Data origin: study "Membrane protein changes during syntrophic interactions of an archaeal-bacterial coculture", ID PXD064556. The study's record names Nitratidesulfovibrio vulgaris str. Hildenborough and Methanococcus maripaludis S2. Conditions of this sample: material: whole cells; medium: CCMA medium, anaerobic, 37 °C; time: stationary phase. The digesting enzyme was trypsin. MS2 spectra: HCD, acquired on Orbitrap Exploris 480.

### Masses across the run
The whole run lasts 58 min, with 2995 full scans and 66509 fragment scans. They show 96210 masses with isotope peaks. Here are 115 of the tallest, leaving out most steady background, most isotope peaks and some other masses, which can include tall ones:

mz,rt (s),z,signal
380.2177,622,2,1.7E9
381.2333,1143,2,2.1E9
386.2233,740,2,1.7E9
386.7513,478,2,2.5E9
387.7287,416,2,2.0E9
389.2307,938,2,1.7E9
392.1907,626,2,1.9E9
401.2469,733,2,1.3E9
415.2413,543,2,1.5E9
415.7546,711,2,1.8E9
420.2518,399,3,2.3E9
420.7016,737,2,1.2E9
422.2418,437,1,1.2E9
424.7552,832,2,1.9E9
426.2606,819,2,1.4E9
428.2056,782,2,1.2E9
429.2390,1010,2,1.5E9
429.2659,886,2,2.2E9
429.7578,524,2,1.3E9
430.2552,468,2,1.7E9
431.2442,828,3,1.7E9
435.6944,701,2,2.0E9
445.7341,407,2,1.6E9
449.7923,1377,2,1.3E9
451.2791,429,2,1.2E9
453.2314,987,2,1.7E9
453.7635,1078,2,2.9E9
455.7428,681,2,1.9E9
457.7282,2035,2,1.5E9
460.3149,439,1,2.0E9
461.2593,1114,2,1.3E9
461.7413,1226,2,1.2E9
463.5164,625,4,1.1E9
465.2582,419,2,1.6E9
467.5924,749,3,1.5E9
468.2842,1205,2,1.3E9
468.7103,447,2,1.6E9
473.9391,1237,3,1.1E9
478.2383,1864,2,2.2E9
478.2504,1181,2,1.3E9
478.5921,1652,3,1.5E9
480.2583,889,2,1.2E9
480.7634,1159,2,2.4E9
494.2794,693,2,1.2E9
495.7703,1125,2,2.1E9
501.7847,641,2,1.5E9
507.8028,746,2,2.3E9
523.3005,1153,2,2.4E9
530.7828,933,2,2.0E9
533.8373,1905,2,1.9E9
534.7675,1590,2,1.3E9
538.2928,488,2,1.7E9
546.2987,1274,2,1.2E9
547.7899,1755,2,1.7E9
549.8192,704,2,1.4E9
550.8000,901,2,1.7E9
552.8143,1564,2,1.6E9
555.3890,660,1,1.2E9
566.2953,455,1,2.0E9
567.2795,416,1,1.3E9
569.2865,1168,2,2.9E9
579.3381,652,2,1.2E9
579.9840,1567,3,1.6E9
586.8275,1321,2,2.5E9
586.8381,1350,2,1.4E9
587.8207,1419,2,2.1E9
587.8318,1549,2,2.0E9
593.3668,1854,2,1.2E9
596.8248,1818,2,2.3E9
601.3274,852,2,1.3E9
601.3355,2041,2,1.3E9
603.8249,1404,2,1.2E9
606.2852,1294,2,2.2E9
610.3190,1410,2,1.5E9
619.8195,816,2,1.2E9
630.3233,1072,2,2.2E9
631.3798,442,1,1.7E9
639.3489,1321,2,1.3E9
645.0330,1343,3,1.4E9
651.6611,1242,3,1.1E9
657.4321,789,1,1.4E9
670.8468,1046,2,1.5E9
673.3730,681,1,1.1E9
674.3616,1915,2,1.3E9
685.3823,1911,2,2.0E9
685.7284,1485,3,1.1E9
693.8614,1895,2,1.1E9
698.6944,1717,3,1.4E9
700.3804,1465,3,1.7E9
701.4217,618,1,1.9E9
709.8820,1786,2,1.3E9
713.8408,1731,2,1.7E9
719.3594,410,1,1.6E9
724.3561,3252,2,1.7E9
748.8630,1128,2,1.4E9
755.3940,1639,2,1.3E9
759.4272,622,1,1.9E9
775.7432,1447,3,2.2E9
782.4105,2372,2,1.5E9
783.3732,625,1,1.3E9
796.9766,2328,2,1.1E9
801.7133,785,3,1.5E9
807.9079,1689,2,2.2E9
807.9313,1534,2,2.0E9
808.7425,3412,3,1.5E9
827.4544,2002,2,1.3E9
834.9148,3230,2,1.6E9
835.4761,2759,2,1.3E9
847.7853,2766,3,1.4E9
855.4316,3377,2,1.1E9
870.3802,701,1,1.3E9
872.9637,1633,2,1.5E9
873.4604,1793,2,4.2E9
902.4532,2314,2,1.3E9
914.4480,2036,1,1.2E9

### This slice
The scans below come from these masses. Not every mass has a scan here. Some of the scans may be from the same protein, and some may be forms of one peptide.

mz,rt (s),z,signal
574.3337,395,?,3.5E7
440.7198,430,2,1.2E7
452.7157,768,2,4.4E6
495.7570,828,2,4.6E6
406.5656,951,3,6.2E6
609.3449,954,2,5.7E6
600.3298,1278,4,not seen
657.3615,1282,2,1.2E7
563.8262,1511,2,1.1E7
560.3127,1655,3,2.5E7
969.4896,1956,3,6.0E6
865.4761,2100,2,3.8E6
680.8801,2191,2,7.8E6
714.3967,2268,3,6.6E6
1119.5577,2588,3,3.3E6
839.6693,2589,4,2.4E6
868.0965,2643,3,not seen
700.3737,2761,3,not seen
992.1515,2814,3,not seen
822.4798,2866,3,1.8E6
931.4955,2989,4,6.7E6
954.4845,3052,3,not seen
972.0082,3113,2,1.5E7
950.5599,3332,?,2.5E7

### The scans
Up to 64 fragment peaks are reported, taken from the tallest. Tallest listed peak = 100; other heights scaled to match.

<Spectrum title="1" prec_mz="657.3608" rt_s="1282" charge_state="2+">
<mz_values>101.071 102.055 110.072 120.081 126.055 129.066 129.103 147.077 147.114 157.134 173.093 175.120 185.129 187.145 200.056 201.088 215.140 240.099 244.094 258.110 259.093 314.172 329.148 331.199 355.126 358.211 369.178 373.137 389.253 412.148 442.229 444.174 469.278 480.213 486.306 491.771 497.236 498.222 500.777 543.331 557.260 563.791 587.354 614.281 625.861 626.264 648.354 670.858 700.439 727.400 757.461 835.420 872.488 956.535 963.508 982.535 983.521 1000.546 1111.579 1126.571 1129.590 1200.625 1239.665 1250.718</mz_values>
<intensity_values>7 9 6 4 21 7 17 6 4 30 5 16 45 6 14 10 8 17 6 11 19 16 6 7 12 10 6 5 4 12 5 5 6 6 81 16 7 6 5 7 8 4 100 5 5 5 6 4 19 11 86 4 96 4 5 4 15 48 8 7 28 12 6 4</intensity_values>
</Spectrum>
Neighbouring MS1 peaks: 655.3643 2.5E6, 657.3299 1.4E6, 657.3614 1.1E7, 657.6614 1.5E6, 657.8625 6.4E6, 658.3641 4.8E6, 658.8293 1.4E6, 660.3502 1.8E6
Peptide call: LAEQDGITPTLR, probability 0.99
Protein: Transcription-repair-coupling factor (mfd, Q72AT7, Nitratidesulfovibrio vulgaris)
Fragment matches: immonium Q 101.07; immonium E 102.06; a2 157.13; int(AE-CO) 173.09; y1 175.12; b2 185.13; int(IT-CO) 187.15; int(AE) 201.09; int(IT) 215.14; int(EQ-H2O) 240.10; int(QD) 244.09; int(EQ) 258.11; b3 314.17; int(AEQ) 329.15; int(EQD-H2O) 355.13; int(EQD) 373.14; y3 389.25; b4 442.23; int(AEQD) 444.17; y4-NH3 469.28; y4 486.31; y9-H2O 2+ 491.77; y9 2+ 500.78; b5 557.26; y5 587.35; b6 614.28; precursor-H2O 2+ 648.35; y6 700.44; y7 757.46; y8 872.49; y9-H2O 982.54; y9-NH3 983.52; y9 1000.55; y10-H2O 1111.58; y10 1129.59; y11 1200.63

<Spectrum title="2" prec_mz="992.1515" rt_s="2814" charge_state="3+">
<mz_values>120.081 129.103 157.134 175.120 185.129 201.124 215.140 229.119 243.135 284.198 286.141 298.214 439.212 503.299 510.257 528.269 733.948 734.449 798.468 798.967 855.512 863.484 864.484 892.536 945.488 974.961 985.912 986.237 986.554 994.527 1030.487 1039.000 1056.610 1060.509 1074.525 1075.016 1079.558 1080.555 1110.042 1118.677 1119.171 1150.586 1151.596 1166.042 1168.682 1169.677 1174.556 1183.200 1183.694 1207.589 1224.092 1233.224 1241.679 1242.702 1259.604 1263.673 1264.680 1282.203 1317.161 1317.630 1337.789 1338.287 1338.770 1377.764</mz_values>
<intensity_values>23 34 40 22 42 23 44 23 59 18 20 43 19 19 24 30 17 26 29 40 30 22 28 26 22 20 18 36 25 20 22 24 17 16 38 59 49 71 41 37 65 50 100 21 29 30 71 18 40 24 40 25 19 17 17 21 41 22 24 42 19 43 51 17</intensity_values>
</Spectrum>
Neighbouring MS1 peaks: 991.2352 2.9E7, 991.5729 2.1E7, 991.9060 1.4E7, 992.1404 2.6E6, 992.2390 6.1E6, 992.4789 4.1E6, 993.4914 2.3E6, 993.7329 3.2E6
Peptide call: ELVDAVEAAQQNWEALFDKQAEEGGAR, probability 0.90
Protein: Transcription-repair-coupling factor (mfd, Q72AT7, Nitratidesulfovibrio vulgaris)
Fragment matches: immonium F 120.08; y1 175.12; a2 215.14; b2 243.14; int(VDA) 286.14; b5-H2O 510.26; b5 528.27; y9 945.49; y17 2+ 974.96; y18-NH3 2+ 1030.49; y18 2+ 1039.00; y10 1060.51; y19 2+ 1074.53; y20 2+ 1110.04; y21-NH3 2+ 1166.04; y21 2+ 1174.56; y11 1207.59; y22 2+ 1224.09; y23 2+ 1259.60
Probable co-eluting peptide: AIILEIERQTGKLELIASENFVSAAVR, 3+, precursor 990.90. Ions: b2 185.13; b3 298.21; y5 503.30; y8 863.48; y10 1079.56; y11 1150.59; y12 1263.67

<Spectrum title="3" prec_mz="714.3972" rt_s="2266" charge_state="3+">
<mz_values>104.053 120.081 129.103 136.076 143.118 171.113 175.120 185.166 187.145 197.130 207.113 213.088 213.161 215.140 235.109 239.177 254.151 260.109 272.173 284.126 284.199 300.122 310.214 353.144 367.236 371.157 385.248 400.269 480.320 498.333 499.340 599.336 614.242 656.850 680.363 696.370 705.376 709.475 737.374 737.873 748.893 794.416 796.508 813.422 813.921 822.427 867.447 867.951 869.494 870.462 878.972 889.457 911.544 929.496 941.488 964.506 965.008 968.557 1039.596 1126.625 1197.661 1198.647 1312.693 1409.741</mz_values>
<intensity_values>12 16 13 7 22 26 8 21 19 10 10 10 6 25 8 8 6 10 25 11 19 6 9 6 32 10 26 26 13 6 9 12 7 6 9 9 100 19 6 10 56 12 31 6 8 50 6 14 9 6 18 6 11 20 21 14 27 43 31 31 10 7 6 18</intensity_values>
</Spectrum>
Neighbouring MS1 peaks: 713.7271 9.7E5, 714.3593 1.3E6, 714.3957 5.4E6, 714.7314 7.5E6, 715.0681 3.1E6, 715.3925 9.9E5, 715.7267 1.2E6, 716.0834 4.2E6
Peptide call: GLLTLFSPDASAGDSPLVKPR, probability 0.99
Protein: Transcription-repair-coupling factor (mfd, Q72AT7, Nitratidesulfovibrio vulgaris)
Fragment matches: immonium F 120.08; a2 143.12; b2 171.11; y1 175.12; int(LV-CO) 185.17; int(LT-CO) 187.15; int(LT-H2O) 197.13; int(FS-CO) 207.11; int(PD) 213.09; int(LV) 213.16; int(LT) 215.14; int(FS) 235.11; y2 272.17; int(PDA) 284.13; b3 284.20; int(SPD) 300.12; int(PLV) 310.21; b4-H2O 367.24; int(SPDA) 371.16; b4 385.25; y3 400.27; b5-H2O 480.32; b5 498.33; y4 499.34; y12 2+ 599.34; y13 2+ 656.85; y14-H2O 2+ 696.37; y14 2+ 705.38; y6 709.48; y15 2+ 748.89; y7 796.51; y16-H2O 2+ 813.42; y16-NH3 2+ 813.92; y16 2+ 822.43; y17-NH3 2+ 870.46; y17 2+ 878.97; y8 911.54; y18 2+ 929.50; y9 968.56; y10 1039.60; y11 1126.63; y12 1197.66; y13 1312.69; y14 1409.74

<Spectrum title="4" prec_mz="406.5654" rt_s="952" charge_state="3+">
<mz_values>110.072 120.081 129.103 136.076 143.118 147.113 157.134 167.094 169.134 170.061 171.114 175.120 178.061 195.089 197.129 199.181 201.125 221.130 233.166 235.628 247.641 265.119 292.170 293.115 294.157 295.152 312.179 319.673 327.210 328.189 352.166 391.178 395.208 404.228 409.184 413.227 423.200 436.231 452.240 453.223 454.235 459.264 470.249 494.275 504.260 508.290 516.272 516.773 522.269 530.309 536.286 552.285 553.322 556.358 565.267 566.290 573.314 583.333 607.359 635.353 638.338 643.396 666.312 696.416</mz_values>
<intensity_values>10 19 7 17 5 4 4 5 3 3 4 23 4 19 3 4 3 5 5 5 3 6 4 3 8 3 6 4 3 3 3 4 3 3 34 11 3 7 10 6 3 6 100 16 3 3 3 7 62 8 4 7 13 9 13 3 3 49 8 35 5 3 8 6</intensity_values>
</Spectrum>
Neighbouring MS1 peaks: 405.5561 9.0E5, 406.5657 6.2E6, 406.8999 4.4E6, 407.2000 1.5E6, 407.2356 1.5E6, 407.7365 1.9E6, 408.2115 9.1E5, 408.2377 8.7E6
Peptide call: GHVDILIGTHR, probability 0.99
Protein: Transcription-repair-coupling factor (mfd, Q72AT7, Nitratidesulfovibrio vulgaris)
Fragment matches: immonium H 110.07; int(IG-CO) 143.12; a2 167.09; int(IG) 171.11; y1 175.12; b2 195.09; y4 2+ 235.63; y5 2+ 292.17; b3 294.16; y2-NH3 295.15; y2 312.18; int(VDI) 328.19; b4-H2O 391.18; b4 409.18; y3 413.23; y4-H2O 452.24; y4-NH3 453.22; y4 470.25; a5 494.28; b5-H2O 504.26; b5 522.27; y5 583.33; a6 607.36; b6 635.35; y6 696.42

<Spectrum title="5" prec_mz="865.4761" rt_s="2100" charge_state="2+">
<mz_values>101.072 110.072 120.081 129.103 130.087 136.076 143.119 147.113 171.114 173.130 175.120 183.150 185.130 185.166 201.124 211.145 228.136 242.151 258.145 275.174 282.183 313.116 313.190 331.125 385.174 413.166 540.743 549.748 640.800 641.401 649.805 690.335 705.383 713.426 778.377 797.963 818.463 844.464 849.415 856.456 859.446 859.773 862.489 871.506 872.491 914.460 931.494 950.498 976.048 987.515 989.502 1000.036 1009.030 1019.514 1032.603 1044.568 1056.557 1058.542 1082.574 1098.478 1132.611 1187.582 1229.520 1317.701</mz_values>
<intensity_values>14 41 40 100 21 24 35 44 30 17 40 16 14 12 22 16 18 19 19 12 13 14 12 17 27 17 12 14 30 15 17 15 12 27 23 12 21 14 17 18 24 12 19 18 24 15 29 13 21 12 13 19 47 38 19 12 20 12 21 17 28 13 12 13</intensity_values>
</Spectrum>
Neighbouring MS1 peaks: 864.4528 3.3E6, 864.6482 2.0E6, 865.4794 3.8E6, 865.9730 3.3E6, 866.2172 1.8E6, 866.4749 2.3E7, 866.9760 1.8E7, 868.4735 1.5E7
Peptide call: SAVMVVRDAEELALAR, probability 0.90
Protein: Transcription-repair-coupling factor (mfd, Q72AT7, Nitratidesulfovibrio vulgaris)
Fragment matches: y1 175.12; b3 258.15; precursor-H2O 2+ 856.46; y8 872.49; y9 987.52; b10 1058.54; b11 1187.58
Probable co-eluting peptide: SLLTGQLGLAPDYVER, 2+, precursor 866.47. Ions: b2 201.12; b7 713.43; y6 778.38; y7 849.42; y10 1132.61

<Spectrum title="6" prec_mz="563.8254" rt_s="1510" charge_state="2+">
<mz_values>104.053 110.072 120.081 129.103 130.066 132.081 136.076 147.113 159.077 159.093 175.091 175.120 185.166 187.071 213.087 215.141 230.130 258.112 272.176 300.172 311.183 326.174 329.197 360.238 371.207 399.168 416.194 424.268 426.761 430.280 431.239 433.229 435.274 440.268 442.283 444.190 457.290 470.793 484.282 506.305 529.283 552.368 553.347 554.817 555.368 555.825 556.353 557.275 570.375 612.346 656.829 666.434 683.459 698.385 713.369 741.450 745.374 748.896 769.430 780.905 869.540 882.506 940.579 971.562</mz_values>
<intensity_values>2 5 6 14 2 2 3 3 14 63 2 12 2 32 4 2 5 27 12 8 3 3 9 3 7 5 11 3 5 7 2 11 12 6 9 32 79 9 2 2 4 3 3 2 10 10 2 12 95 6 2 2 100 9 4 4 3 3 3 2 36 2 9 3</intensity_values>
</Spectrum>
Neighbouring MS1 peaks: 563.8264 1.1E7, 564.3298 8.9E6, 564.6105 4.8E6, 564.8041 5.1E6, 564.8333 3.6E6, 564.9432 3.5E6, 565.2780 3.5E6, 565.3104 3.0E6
Peptide call: DAAWILPGRK, probability 0.99
Protein: Transcription-repair-coupling factor (mfd, Q72AT7, Nitratidesulfovibrio vulgaris)
Fragment matches: y1-H2O 129.10; y1 147.11; a2 159.08; immonium W 159.09; b2 187.07; b3 258.11; int(WI-CO) 272.18; int(WI) 300.17; int(PGR) 311.18; y3 360.24; int(AWI) 371.21; a4 416.19; int(LPGR) 424.27; y7-NH3 2+ 426.76; y7 2+ 435.27; y4-NH3 440.27; b4 444.19; y4 457.29; y8 2+ 470.79; a5 529.28; y5-NH3 553.35; precursor-H2O 2+ 554.82; b5 557.28; y5 570.38; y6-NH3 666.43; y6 683.46; y7 869.54; y8 940.58

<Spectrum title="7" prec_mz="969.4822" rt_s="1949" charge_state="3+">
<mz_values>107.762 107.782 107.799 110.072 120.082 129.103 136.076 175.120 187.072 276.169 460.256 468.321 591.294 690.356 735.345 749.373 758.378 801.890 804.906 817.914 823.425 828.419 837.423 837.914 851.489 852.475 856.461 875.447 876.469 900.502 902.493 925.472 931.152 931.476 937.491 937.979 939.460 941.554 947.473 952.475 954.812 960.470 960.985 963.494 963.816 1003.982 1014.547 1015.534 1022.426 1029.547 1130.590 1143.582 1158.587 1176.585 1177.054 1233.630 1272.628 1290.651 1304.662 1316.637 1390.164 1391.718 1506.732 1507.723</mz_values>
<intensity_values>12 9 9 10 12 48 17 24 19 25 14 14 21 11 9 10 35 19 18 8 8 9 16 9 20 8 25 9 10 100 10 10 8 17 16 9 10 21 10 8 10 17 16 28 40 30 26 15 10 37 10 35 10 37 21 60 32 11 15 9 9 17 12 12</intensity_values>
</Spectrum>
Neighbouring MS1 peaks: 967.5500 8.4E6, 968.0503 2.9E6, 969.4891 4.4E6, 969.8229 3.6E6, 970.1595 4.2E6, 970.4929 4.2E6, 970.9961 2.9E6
Peptide call: DAAPVRQLYEEKDSAGFEPLVMGVER, probability 0.90
Protein: Transcription-repair-coupling factor (mfd, Q72AT7, Nitratidesulfovibrio vulgaris)
Fragment matches: immonium F 120.08; immonium Y 136.08; y1 175.12; b2 187.07; y4 460.26; y5 591.29; y6 690.36; b13-H2O 2+ 749.37; b13 2+ 758.38; b14 2+ 801.89; y15 2+ 817.91; b15-H2O 2+ 828.42; b15 2+ 837.42; b8 851.49; y8 900.50; b17 2+ 939.46; precursor-H2O 3+ 963.49; precursor-NH3 3+ 963.82; b18 2+ 1003.98; b9 1014.55; y9 1029.55; b10 1143.58; b21 2+ 1158.59; y11 1233.63; b11 1272.63; y12 1304.66; y23-NH3 2+ 1316.64; y13 1391.72; y14 1506.73; y14 isotope 1507.72

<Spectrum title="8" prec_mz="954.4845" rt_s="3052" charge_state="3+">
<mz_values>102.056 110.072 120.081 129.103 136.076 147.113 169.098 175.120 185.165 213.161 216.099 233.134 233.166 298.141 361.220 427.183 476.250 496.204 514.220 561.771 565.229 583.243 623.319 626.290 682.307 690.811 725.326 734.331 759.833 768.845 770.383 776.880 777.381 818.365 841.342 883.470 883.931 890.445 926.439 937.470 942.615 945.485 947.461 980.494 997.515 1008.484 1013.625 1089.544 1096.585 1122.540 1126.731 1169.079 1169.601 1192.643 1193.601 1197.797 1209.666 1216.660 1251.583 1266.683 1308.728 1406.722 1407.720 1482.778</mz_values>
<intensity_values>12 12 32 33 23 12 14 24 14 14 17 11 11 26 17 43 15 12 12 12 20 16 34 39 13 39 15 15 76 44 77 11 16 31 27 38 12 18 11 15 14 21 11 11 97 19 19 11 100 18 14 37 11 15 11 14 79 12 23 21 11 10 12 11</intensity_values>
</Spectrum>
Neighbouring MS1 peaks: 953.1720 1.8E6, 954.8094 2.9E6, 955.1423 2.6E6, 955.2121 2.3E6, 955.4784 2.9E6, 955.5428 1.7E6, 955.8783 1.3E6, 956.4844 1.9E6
Peptide call: no reliable match

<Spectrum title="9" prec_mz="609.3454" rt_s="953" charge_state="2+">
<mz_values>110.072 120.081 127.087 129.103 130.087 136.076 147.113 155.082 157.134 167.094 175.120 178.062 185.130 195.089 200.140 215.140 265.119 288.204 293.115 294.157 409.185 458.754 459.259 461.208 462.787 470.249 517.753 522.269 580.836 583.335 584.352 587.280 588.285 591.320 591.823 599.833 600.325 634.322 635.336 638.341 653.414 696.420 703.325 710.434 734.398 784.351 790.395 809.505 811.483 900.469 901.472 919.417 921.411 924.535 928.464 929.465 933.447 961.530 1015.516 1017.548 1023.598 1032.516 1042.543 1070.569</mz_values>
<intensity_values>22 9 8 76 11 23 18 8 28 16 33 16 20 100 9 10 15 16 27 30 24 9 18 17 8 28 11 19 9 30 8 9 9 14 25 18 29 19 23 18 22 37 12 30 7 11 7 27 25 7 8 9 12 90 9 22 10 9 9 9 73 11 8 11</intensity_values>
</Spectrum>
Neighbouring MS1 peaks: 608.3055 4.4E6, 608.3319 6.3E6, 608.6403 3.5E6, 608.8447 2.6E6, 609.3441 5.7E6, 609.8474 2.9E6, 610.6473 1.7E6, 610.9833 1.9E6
Same neutral mass as scan 4, at another charge and at about the same time. Shared peaks include scan 4's b2, b3, b4, b5, y1, y4, y5 and y6.
Peptide call: GHVDILIGTHR, probability 0.99
Protein: Transcription-repair-coupling factor (mfd, Q72AT7, Nitratidesulfovibrio vulgaris)
Fragment matches: immonium H 110.07; a2 167.09; y1 175.12; b2 195.09; b3 294.16; b4 409.19; y4 470.25; b5 522.27; y10 2+ 580.84; y5 583.34; y6 696.42; y7 809.51; y8 924.54; y9 1023.60

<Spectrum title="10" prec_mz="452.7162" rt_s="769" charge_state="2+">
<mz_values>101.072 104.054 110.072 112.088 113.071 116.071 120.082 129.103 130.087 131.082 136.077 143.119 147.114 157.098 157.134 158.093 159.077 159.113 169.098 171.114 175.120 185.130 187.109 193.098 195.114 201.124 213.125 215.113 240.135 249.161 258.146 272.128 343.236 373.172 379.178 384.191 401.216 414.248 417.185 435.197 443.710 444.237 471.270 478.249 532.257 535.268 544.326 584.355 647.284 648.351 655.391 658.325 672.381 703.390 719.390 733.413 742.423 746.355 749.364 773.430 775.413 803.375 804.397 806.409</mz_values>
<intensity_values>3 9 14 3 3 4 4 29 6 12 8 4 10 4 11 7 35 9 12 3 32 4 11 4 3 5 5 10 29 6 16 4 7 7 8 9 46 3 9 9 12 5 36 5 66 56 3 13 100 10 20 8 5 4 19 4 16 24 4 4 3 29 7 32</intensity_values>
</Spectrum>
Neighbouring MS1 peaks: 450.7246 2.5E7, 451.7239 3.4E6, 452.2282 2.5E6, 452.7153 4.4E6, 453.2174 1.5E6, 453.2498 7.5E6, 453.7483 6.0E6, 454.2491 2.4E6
Peptide call: TGVDMPER, probability 0.99
Protein: Transcription-repair-coupling factor (mfd, Q72AT7, Nitratidesulfovibrio vulgaris)
Fragment matches: immonium M 104.05; immonium R-NH3 112.09; int(GV-CO) 129.10; a2 131.08; int(GV) 157.10; y1-NH3 158.09; b2 159.08; y1 175.12; b3-H2O 240.14; b3 258.15; int(GVD) 272.13; b4 373.17; y3-NH3 384.19; y3 401.22; precursor-H2O 2+ 443.71; y4 532.26; y5 647.28; y6 746.36; y7 803.38
Probable co-eluting peptide: VSAIGVGM(+15.99)R, 2+, precursor 453.25. Ions: b2 187.11; y3 379.18; y4 478.25; y5 535.27; y6 648.35; y7 719.39

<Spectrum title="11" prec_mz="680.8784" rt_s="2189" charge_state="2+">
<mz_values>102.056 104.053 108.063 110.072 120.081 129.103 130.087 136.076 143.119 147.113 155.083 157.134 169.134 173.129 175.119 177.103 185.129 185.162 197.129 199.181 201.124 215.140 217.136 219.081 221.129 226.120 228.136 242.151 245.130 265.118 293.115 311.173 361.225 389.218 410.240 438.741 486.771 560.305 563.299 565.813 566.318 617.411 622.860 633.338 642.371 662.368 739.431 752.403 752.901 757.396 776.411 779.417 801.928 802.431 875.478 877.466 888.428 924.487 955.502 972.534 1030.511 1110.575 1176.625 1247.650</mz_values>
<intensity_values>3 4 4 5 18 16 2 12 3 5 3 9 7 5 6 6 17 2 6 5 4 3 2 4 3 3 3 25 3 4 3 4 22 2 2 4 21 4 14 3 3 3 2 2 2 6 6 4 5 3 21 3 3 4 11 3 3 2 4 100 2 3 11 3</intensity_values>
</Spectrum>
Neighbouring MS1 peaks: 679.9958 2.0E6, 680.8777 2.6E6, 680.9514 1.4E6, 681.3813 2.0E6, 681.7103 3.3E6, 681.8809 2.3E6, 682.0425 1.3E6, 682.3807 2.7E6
Peptide call: LAGFPVNVGMLSR, probability 0.99
Protein: Transcription-repair-coupling factor (mfd, Q72AT7, Nitratidesulfovibrio vulgaris)
Fragment matches: immonium M 104.05; immonium F 120.08; a2 157.13; int(PV-CO) 169.13; int(LS-CO) 173.13; y1 175.12; b2 185.13; int(PV) 197.13; int(LS) 201.12; int(FP-CO) 217.14; b3 242.15; int(FP) 245.13; int(PVN) 311.17; a4 361.23; b4 389.22; int(PVNV) 410.24; y9 2+ 486.77; y10 2+ 560.31; y5 563.30; y6 662.37; y7 776.41; y8 875.48; y9-NH3 955.50; y9 972.53; y11 1176.63; y12 1247.65

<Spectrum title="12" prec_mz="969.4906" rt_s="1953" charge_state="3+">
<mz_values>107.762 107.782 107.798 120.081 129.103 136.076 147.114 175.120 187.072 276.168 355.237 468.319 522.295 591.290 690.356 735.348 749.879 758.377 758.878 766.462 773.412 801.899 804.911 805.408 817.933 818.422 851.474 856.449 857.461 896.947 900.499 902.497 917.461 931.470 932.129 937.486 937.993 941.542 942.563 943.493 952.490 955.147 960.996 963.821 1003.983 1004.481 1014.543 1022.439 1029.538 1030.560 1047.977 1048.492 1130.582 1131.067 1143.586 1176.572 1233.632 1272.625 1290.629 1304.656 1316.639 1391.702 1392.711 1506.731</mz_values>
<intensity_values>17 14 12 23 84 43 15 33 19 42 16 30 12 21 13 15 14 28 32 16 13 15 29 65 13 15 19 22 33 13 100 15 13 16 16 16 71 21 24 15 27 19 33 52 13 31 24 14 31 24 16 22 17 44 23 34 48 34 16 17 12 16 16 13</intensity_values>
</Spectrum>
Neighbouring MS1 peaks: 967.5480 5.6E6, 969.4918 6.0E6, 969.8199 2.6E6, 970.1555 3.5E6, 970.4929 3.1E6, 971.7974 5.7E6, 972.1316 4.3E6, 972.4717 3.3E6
The same precursor as scan 7 and at about the same time. Recurring here: that scan's y5, y6, y8, y9, y11, y12, y13 and y14.
Peptide call: DAAPVRQLYEEKDSAGFEPLVMGVER, probability 0.99
Protein: Transcription-repair-coupling factor (mfd, Q72AT7, Nitratidesulfovibrio vulgaris)
Fragment matches: immonium F 120.08; immonium Y 136.08; y1 175.12; b2 187.07; y5 591.29; y6 690.36; b13 2+ 758.38; b13 2+ isotope 758.88; b14 2+ 801.90; b8 851.47; y8 900.50; precursor-NH3 3+ 963.82; b18 2+ 1003.98; b9 1014.54; y9 1029.54; b10 1143.59; y11 1233.63; b11 1272.63; y12 1304.66; y23-NH3 2+ 1316.64; y13 1391.70; y13 isotope 1392.71; y14 1506.73

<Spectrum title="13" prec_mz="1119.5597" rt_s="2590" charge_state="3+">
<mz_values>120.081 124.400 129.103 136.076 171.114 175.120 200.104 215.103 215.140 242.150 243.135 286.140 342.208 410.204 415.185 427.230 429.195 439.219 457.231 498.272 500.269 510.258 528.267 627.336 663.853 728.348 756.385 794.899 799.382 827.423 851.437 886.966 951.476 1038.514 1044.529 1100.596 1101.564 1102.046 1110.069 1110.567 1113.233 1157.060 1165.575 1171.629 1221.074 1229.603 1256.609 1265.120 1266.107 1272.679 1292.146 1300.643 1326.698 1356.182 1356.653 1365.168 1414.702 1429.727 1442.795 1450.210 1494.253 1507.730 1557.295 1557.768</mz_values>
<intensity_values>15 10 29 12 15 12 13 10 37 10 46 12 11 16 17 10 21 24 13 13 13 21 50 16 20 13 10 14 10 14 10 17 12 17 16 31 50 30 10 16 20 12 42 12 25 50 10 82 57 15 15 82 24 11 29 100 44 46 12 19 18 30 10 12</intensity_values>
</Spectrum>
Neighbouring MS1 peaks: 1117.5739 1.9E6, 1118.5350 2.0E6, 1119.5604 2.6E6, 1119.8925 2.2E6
Peptide call: ELVDAVEAAQQNWEALFDKQAEEGGARQPR via the M+1 peak, probability 0.99
Protein: Transcription-repair-coupling factor (mfd, Q72AT7, Nitratidesulfovibrio vulgaris)
Fragment matches: immonium F 120.08; int(AV) 171.11; y1 175.12; int(AQ) 200.10; int(VD) 215.10; a2 215.14; b2 243.14; int(VDA) 286.14; b3 342.21; int(DAVE) 415.19; b4-H2O 439.22; b4 457.23; b5-H2O 510.26; b5 528.27; b6 627.34; y12 2+ 663.85; b7 756.39; y14 2+ 794.90; b8 827.42; y15 2+ 851.44; y16 2+ 886.97; y17 2+ 951.48; y28 3+ 1038.51; y18 2+ 1044.53; y19 2+ 1101.56; precursor-H2O 3+ 1113.23; y20-NH3 2+ 1157.06; y20 2+ 1165.58; y21-NH3 2+ 1221.07; y21 2+ 1229.60; y22-NH3 2+ 1256.61; y22 2+ 1265.12; y23-NH3 2+ 1292.15; y23 2+ 1300.64; y12 1326.70; y24-NH3 2+ 1356.65; y24 2+ 1365.17; y25 2+ 1414.70; y26 2+ 1450.21; y27 2+ 1507.73

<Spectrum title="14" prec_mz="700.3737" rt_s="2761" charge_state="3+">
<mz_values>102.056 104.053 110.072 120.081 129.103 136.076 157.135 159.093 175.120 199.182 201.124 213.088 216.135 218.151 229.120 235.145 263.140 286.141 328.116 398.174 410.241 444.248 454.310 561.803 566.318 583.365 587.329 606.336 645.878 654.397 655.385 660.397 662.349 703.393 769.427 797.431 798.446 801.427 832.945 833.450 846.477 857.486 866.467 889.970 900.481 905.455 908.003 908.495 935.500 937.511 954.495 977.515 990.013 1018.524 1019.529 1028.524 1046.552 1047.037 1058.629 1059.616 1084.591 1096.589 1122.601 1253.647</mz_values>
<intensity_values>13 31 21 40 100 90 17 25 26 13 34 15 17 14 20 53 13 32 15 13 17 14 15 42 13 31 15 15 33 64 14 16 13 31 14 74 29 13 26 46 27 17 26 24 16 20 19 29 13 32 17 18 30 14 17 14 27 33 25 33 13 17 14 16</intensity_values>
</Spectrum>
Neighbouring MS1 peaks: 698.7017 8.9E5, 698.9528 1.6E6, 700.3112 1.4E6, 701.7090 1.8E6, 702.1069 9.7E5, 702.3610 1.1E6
Peptide call: RALIEAPDANAMWELLSKA, probability 0.99
Protein: PTS system, IIA component (DVU_1630, Q72BK5, Nitratidesulfovibrio vulgaris)
Fragment matches: immonium E 102.06; immonium M 104.05; immonium W 159.09; y2-NH3 201.12; y2 218.15; b4 454.31; b11 2+ 561.80; b5 583.37; b6 654.40; y6 660.40; y7 846.48; b8 866.47; b9 937.51; y8 977.52; b11 1122.60; b12 1253.65

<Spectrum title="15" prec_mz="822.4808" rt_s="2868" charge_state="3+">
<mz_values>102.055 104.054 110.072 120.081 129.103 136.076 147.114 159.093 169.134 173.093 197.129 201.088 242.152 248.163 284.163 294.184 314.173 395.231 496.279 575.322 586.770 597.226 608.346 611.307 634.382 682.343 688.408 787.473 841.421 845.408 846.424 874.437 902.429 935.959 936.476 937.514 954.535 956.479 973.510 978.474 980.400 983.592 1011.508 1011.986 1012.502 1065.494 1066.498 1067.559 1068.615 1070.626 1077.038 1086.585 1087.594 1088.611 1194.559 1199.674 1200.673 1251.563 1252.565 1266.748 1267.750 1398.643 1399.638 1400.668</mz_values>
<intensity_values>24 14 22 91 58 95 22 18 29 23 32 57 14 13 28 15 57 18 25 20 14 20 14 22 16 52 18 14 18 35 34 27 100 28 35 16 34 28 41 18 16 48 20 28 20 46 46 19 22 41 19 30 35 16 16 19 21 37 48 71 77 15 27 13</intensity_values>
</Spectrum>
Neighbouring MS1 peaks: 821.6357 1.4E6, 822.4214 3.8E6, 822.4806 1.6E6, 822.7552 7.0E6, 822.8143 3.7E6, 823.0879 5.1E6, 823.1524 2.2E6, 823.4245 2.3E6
Peptide call: SLGKLDEMVLLPVSPVVLSAELR, probability 0.90
Protein: Transcription-repair-coupling factor (mfd, Q72AT7, Nitratidesulfovibrio vulgaris)
Fragment matches: immonium E 102.06; immonium M 104.05; y5 575.32; y6 688.41; y7 787.47; b8 874.44; b9-NH3 956.48; b9 973.51; y9 983.59; y10 1070.63; b10 1086.59; b10 isotope 1087.59; b11 1199.67; b11 isotope 1200.67; y12 1266.75; y12 isotope 1267.75
Probable co-eluting peptide: EALLQAAKELFGEYGYADTTFK, 3+, precursor 822.42. Ions: y1 147.11; b2 201.09; y2 294.18; b3 314.17; y3 395.23; y4 496.28; y5 611.31; y6 682.34; y7 845.41; y8 902.43; b9 954.54; y9 1065.49; y11 1251.56

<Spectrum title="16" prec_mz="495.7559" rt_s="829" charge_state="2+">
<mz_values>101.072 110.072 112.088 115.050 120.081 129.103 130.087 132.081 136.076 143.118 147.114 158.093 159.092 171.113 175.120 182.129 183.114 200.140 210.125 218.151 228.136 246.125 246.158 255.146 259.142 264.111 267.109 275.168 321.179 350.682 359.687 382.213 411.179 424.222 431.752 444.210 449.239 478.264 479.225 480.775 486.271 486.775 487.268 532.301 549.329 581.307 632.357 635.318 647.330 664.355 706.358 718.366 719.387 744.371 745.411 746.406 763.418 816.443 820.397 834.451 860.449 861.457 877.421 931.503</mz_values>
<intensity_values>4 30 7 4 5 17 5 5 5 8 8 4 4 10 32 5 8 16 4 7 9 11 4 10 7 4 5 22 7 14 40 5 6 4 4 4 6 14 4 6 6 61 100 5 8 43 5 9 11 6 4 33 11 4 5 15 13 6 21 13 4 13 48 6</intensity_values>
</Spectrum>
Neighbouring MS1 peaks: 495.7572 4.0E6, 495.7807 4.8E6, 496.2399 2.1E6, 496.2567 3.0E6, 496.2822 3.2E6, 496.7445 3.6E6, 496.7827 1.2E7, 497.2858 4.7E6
Peptide call: LGGGAWQSSK, probability 0.99
Protein: Transcription-repair-coupling factor (mfd, Q72AT7, Nitratidesulfovibrio vulgaris)
Fragment matches: immonium Q 101.07; y1-H2O 129.10; y1-NH3 130.09; a2 143.12; y1 147.11; immonium W 159.09; b2 171.11; a3 200.14; b3-H2O 210.13; b3 228.14; y3 321.18; y4 449.24; y5 635.32; y6 706.36; y8 820.40; y9 877.42
Probable co-eluting peptide: RGSLAFSPR, 2+, precursor 495.78. Ions: y1 175.12; b6 632.36; b7 719.39; b8 816.44; y8 834.45

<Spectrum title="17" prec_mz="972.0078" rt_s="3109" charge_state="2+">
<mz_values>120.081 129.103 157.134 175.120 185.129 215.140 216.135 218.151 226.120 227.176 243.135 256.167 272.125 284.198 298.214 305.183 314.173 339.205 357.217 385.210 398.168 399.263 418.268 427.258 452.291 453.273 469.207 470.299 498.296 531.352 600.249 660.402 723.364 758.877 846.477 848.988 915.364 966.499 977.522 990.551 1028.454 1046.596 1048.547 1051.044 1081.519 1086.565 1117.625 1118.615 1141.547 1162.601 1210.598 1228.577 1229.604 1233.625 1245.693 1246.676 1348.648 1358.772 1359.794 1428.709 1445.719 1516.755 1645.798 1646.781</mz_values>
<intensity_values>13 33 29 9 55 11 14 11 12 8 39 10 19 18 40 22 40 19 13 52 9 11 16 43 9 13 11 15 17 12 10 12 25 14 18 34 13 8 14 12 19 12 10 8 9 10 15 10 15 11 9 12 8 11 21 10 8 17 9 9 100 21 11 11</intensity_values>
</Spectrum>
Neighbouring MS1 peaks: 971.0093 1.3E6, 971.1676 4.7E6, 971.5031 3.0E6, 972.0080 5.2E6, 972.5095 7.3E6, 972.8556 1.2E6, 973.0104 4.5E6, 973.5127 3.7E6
Relative to scan 14, this peptide measures about 156.10 Da lighter. Recurring here: that scan's y2, y6, y7 and y8. Moved by the same mass: that scan's b4 to 298.21 (b3 here), b5 to 427.26 (b4 here), b6 to 498.30 (b5 here), b11 to 966.50 (b10 here).
Peptide call: ALIEAPDANAMWELLSKA, probability 0.99
Protein: PTS system, IIA component (DVU_1630, Q72BK5, Nitratidesulfovibrio vulgaris)
Fragment matches: a2 157.13; b2 185.13; int(IE-CO) 215.14; int(SK) 216.14; y2 218.15; int(LI) 227.18; int(IE) 243.14; b3 298.21; y3 305.18; int(IEA) 314.17; int(PDAN) 398.17; a4 399.26; y4 418.27; b4 427.26; int(PDANA) 469.21; a5 470.30; b5 498.30; y5 531.35; int(PDANAM) 600.25; y6 660.40; y13 2+ 723.36; y14 2+ 758.88; y7 846.48; b10 966.50; y8 977.52; y9 1048.55; y10 1162.60; y11 1233.63; y13 1445.72; y14 1516.76; y15 1645.80
Probable co-eluting peptide: VFPGALLQASSGAVLQAVSK, 2+, precursor 972.06. Ions: y11 1046.60; y12 1117.63; y13 1245.69; y14 1358.77

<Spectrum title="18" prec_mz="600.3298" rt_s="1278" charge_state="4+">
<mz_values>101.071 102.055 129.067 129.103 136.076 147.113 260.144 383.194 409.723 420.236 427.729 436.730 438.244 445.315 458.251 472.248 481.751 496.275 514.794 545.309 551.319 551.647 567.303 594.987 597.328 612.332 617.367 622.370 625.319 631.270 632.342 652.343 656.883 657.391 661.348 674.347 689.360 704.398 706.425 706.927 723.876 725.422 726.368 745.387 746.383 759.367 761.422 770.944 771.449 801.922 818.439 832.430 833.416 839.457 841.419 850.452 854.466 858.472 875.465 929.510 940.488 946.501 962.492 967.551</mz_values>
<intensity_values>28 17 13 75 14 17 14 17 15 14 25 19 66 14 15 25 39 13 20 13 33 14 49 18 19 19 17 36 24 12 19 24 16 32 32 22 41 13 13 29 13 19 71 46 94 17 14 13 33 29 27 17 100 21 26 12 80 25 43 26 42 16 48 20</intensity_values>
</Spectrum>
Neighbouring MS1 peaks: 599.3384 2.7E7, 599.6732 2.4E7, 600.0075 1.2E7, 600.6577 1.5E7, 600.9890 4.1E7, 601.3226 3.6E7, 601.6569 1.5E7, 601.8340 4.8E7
Peptide call: VLHEREQLGTTGIGDGIAIPHGK, probability 0.90
Protein: PTS system, IIA component (DVU_1630, Q72BK5, Nitratidesulfovibrio vulgaris)
Fragment matches: immonium Q 101.07; immonium E 102.06; y1-H2O 129.10; y1 147.11; y4-H2O 420.24; y4 438.24; y6 622.37; b12-H2O 2+ 652.34; b12 2+ 661.35; b6-H2O 746.38; b16 2+ 832.43; y10-H2O 946.50
Probable co-eluting peptide: KTPGVEIEISGGGSGNGIK, 3+, precursor 600.66. Ions: y7 632.34; y8 689.36; b7 725.42; y10 833.42; b8 854.47; b9 967.55

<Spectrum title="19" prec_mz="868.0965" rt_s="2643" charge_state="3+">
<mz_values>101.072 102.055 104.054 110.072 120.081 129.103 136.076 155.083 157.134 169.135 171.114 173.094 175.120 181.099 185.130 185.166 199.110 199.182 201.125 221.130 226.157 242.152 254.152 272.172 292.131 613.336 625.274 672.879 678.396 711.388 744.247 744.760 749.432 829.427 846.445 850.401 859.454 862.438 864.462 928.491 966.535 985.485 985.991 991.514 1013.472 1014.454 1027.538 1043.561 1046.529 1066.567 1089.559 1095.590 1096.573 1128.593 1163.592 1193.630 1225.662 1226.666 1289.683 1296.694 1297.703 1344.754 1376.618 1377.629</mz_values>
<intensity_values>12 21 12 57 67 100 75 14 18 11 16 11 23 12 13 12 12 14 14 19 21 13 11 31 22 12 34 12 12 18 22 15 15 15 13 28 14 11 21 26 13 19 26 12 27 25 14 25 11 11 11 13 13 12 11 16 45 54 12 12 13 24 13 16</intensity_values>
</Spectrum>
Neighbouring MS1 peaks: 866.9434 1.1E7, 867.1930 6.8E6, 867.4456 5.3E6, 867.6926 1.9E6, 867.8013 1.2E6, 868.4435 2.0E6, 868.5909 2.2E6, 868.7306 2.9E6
Peptide call: HGEGLMPGAYYEAPTVVEEWLPR via the M+1 peak, probability 0.90
Protein: Transcription-repair-coupling factor (mfd, Q72AT7, Nitratidesulfovibrio vulgaris)
Fragment matches: immonium E 102.06; immonium M 104.05; immonium H 110.07; immonium Y 136.08; y1 175.12; y2 272.17; int(GAY) 292.13; y10 2+ 613.34; b6 625.27; y6 829.43; b9 850.40; y7 928.49; y8 1027.54; y9 1128.59; y10 1225.66; y10 isotope 1226.67; y11 1296.69; y11 isotope 1297.70; b13 1376.62; b13 isotope 1377.63

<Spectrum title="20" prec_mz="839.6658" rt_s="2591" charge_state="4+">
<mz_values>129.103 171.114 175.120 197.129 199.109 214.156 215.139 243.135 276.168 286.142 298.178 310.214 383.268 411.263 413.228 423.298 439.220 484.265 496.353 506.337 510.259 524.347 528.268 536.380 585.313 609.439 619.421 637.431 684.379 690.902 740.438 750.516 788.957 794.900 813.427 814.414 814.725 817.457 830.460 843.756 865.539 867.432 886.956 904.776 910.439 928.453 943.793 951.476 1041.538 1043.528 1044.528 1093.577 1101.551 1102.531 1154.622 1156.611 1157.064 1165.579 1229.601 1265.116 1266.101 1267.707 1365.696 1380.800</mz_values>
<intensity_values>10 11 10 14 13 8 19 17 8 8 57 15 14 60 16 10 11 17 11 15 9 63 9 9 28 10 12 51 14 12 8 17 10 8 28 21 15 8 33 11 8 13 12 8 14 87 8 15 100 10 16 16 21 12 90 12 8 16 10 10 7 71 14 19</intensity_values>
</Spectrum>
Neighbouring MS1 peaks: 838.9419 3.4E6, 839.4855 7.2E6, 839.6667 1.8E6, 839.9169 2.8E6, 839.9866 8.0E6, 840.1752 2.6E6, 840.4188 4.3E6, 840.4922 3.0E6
Against scan 2, this peptide measures about 381.20 Da heavier. Shared peaks include scan 2's b2, b5 and y1. Moved by the same mass, divided by the ion's charge: scan 2's y17 2+ to 1165.58 (y20 2+ here), y18 2+ to 1229.60 (y21 2+ here), y19 2+ to 1265.12 (y22 2+ here).
Peptide call: ELVDAVEAAQQNWEALFDKQAEEGGARQPR, probability 0.90
Protein: Transcription-repair-coupling factor (mfd, Q72AT7, Nitratidesulfovibrio vulgaris)
Fragment matches: y1 175.12; a2 215.14; b2 243.14; b4-H2O 439.22; b5-H2O 510.26; b5 528.27; y6 684.38; y14 2+ 794.90; y22 3+ 843.76; y23 3+ 867.43; y16 2+ 886.96; y24 3+ 910.44; y17 2+ 951.48; y18 2+ 1044.53; y19 2+ 1101.55; y20-NH3 2+ 1157.06; y20 2+ 1165.58; y21 2+ 1229.60; y22 2+ 1265.12
Probable co-eluting peptide: TPVILLIDEVTAHTR, 2+, precursor 839.49. Ions: b2 199.11; y2 276.17; b3 298.18; b4 411.26; y3 413.23; y4 484.27; b5 524.35; y5 585.31; b6 637.43; b7 750.52; y7 813.43; b8 865.54; y8 928.45; y9 1041.54; y10 1154.62; y11 1267.71

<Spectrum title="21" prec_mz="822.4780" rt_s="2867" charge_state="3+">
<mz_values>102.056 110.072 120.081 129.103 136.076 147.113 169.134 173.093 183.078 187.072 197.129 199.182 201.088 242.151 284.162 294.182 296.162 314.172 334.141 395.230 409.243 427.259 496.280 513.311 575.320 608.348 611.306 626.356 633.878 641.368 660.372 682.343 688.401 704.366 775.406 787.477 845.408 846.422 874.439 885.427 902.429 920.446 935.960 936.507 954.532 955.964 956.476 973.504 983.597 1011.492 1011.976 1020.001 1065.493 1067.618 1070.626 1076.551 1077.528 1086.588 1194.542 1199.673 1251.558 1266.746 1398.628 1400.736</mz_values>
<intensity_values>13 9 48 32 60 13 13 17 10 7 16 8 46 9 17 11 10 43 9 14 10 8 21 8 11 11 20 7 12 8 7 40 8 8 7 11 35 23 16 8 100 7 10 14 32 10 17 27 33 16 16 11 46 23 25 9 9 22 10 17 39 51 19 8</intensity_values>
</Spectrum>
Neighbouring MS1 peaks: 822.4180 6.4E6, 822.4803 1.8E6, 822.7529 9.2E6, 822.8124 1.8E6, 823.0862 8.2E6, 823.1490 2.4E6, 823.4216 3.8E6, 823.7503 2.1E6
The same precursor as scan 15 and at about the same time. Recurring here: that scan's b10, b11, y5, y6, y7, y9, y10 and y12.
Peptide call: SLGKLDEMVLLPVSPVVLSAELR, probability 0.90
Protein: Transcription-repair-coupling factor (mfd, Q72AT7, Nitratidesulfovibrio vulgaris)
Fragment matches: immonium E 102.06; y5 575.32; y12 2+ 633.88; y6 688.40; y7 787.48; b8 874.44; b9-NH3 956.48; b9 973.50; y9 983.60; y10 1070.63; b10 1086.59; b11 1199.67; y12 1266.75
Probable co-eluting peptide: EALLQAAKELFGEYGYADTTFK, 3+, precursor 822.42. Ions: y1 147.11; b2 201.09; y2 294.18; b3 314.17; y3 395.23; b4 427.26; y4 496.28; y5 611.31; b6 626.36; y6 682.34; y7 845.41; y8 902.43; b9 954.53; y9 1065.49; b10 1067.62; y10 1194.54; y11 1251.56; y12 1398.63

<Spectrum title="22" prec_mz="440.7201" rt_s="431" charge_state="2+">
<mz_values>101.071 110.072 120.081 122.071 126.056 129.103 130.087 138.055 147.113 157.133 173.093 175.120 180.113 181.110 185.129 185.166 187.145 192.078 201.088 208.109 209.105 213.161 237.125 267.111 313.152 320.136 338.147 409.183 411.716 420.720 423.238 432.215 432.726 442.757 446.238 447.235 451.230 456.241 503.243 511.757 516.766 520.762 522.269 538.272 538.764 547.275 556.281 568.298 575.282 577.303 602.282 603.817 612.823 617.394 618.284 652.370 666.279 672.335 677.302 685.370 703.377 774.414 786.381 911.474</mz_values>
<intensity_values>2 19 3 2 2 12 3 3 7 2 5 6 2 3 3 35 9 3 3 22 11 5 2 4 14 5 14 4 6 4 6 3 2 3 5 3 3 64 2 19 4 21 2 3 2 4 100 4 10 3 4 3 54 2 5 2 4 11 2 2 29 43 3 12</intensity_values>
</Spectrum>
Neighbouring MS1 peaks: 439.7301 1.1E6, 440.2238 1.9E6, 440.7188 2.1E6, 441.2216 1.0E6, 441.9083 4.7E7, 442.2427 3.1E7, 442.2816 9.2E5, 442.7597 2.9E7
Peptide call: AHPEVDGR, probability 0.90
Protein: PTS system, IIA component (DVU_1630, Q72BK5, Nitratidesulfovibrio vulgaris)
Fragment matches: immonium H 110.07; y1 175.12; a2 181.11; b2 209.11; y4 446.24; y5 575.28; y6 672.34

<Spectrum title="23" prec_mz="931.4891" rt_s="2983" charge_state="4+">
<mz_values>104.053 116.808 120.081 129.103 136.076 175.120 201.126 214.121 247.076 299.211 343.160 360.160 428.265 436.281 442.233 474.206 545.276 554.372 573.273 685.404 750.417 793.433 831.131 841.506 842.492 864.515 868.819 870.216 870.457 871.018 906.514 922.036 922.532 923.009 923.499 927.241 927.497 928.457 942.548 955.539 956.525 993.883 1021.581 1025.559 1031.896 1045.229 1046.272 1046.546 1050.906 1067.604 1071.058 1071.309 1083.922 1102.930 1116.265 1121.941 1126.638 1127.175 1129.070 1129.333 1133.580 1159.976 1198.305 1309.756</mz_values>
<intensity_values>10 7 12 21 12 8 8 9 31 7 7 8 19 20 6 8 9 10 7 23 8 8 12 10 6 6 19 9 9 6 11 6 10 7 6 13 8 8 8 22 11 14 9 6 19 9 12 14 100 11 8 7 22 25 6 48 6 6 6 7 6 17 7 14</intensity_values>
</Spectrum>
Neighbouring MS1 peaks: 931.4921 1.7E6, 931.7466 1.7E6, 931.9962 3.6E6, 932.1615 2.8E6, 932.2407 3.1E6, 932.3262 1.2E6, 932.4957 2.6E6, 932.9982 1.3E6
Peptide call: MDLGGVGNDFLLLEYAGDDRLYLPVDRLSLVQR, probability 0.98
Protein: Transcription-repair-coupling factor (mfd, Q72AT7, Nitratidesulfovibrio vulgaris)
Fragment matches: immonium M 104.05; immonium F 120.08; immonium Y 136.08; y1 175.12; int(LS) 201.13; int(GGV) 214.12; b2 247.08; b3 360.16; y7 2+ 436.28; b5 474.21; b6 573.27; y19 3+ 750.42; y20 3+ 793.43; y21 3+ 831.13; y14 2+ 864.52; y22 3+ 868.82; y23 3+ 906.51; y15 2+ 922.04; y15 2+ isotope 922.53; precursor-NH3 4+ 927.24; precursor-NH3 4+ isotope 927.50; y24 3+ 955.54; y25 3+ 993.88; y26 3+ 1031.90; y27 3+ 1050.91; y28 3+ 1083.92; y29 3+ 1102.93; y30 3+ 1121.94

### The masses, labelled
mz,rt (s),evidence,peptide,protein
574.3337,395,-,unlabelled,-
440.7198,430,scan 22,AHPEVDGR,"PTS system, IIA component (Q72BK5)"
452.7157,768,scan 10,TGVDMPER,mfd
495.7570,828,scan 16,LGGGAWQSSK,mfd
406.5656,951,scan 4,GHVDILIGTHR,mfd
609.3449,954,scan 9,GHVDILIGTHR,mfd
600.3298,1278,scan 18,VLHEREQLGTTGIGDGIAIPHGK,"PTS system, IIA component (Q72BK5)"
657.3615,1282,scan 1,LAEQDGITPTLR,mfd
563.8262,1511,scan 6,DAAWILPGRK,mfd
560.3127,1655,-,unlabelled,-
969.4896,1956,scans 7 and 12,DAAPVRQLYEEKDSAGFEPLVMGVER,mfd
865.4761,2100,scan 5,SAVMVVRDAEELALAR,mfd
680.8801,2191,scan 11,LAGFPVNVGMLSR,mfd
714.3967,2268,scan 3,GLLTLFSPDASAGDSPLVKPR,mfd
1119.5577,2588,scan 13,ELVDAVEAAQQNWEALFDKQAEEGGARQPR via the M+1 peak,mfd
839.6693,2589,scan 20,ELVDAVEAAQQNWEALFDKQAEEGGARQPR,mfd
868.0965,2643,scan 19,HGEGLMPGAYYEAPTVVEEWLPR via the M+1 peak,mfd
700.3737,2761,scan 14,RALIEAPDANAMWELLSKA,"PTS system, IIA component (Q72BK5)"
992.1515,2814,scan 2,ELVDAVEAAQQNWEALFDKQAEEGGAR,mfd
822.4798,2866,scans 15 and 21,SLGKLDEMVLLPVSPVVLSAELR,mfd
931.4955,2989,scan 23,MDLGGVGNDFLLLEYAGDDRLYLPVDRLSLVQR,mfd
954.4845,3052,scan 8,unlabelled,-
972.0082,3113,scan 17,ALIEAPDANAMWELLSKA,"PTS system, IIA component (Q72BK5)"
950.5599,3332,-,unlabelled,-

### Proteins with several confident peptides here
- Scans 1, 2, 3, 4, 5, 6, 7, 9, 10, 11, 12, 13, 15, 16, 19, 20, 21 and 23: 14 peptides of Transcription-repair-coupling factor (mfd, Q72AT7, Nitratidesulfovibrio vulgaris). These scans cover residues 42-78, 214-236, 267-329, 335-368, 420-431, 511-543, 557-566, 685-697 and 714-724 of its 1160 residues.
- Scans 14, 17, 18 and 22: 4 peptides of PTS system, IIA component (DVU_1630, Q72BK5, Nitratidesulfovibrio vulgaris). These scans cover residues 35-42, 47-69 and 131-149 of its 149 residues.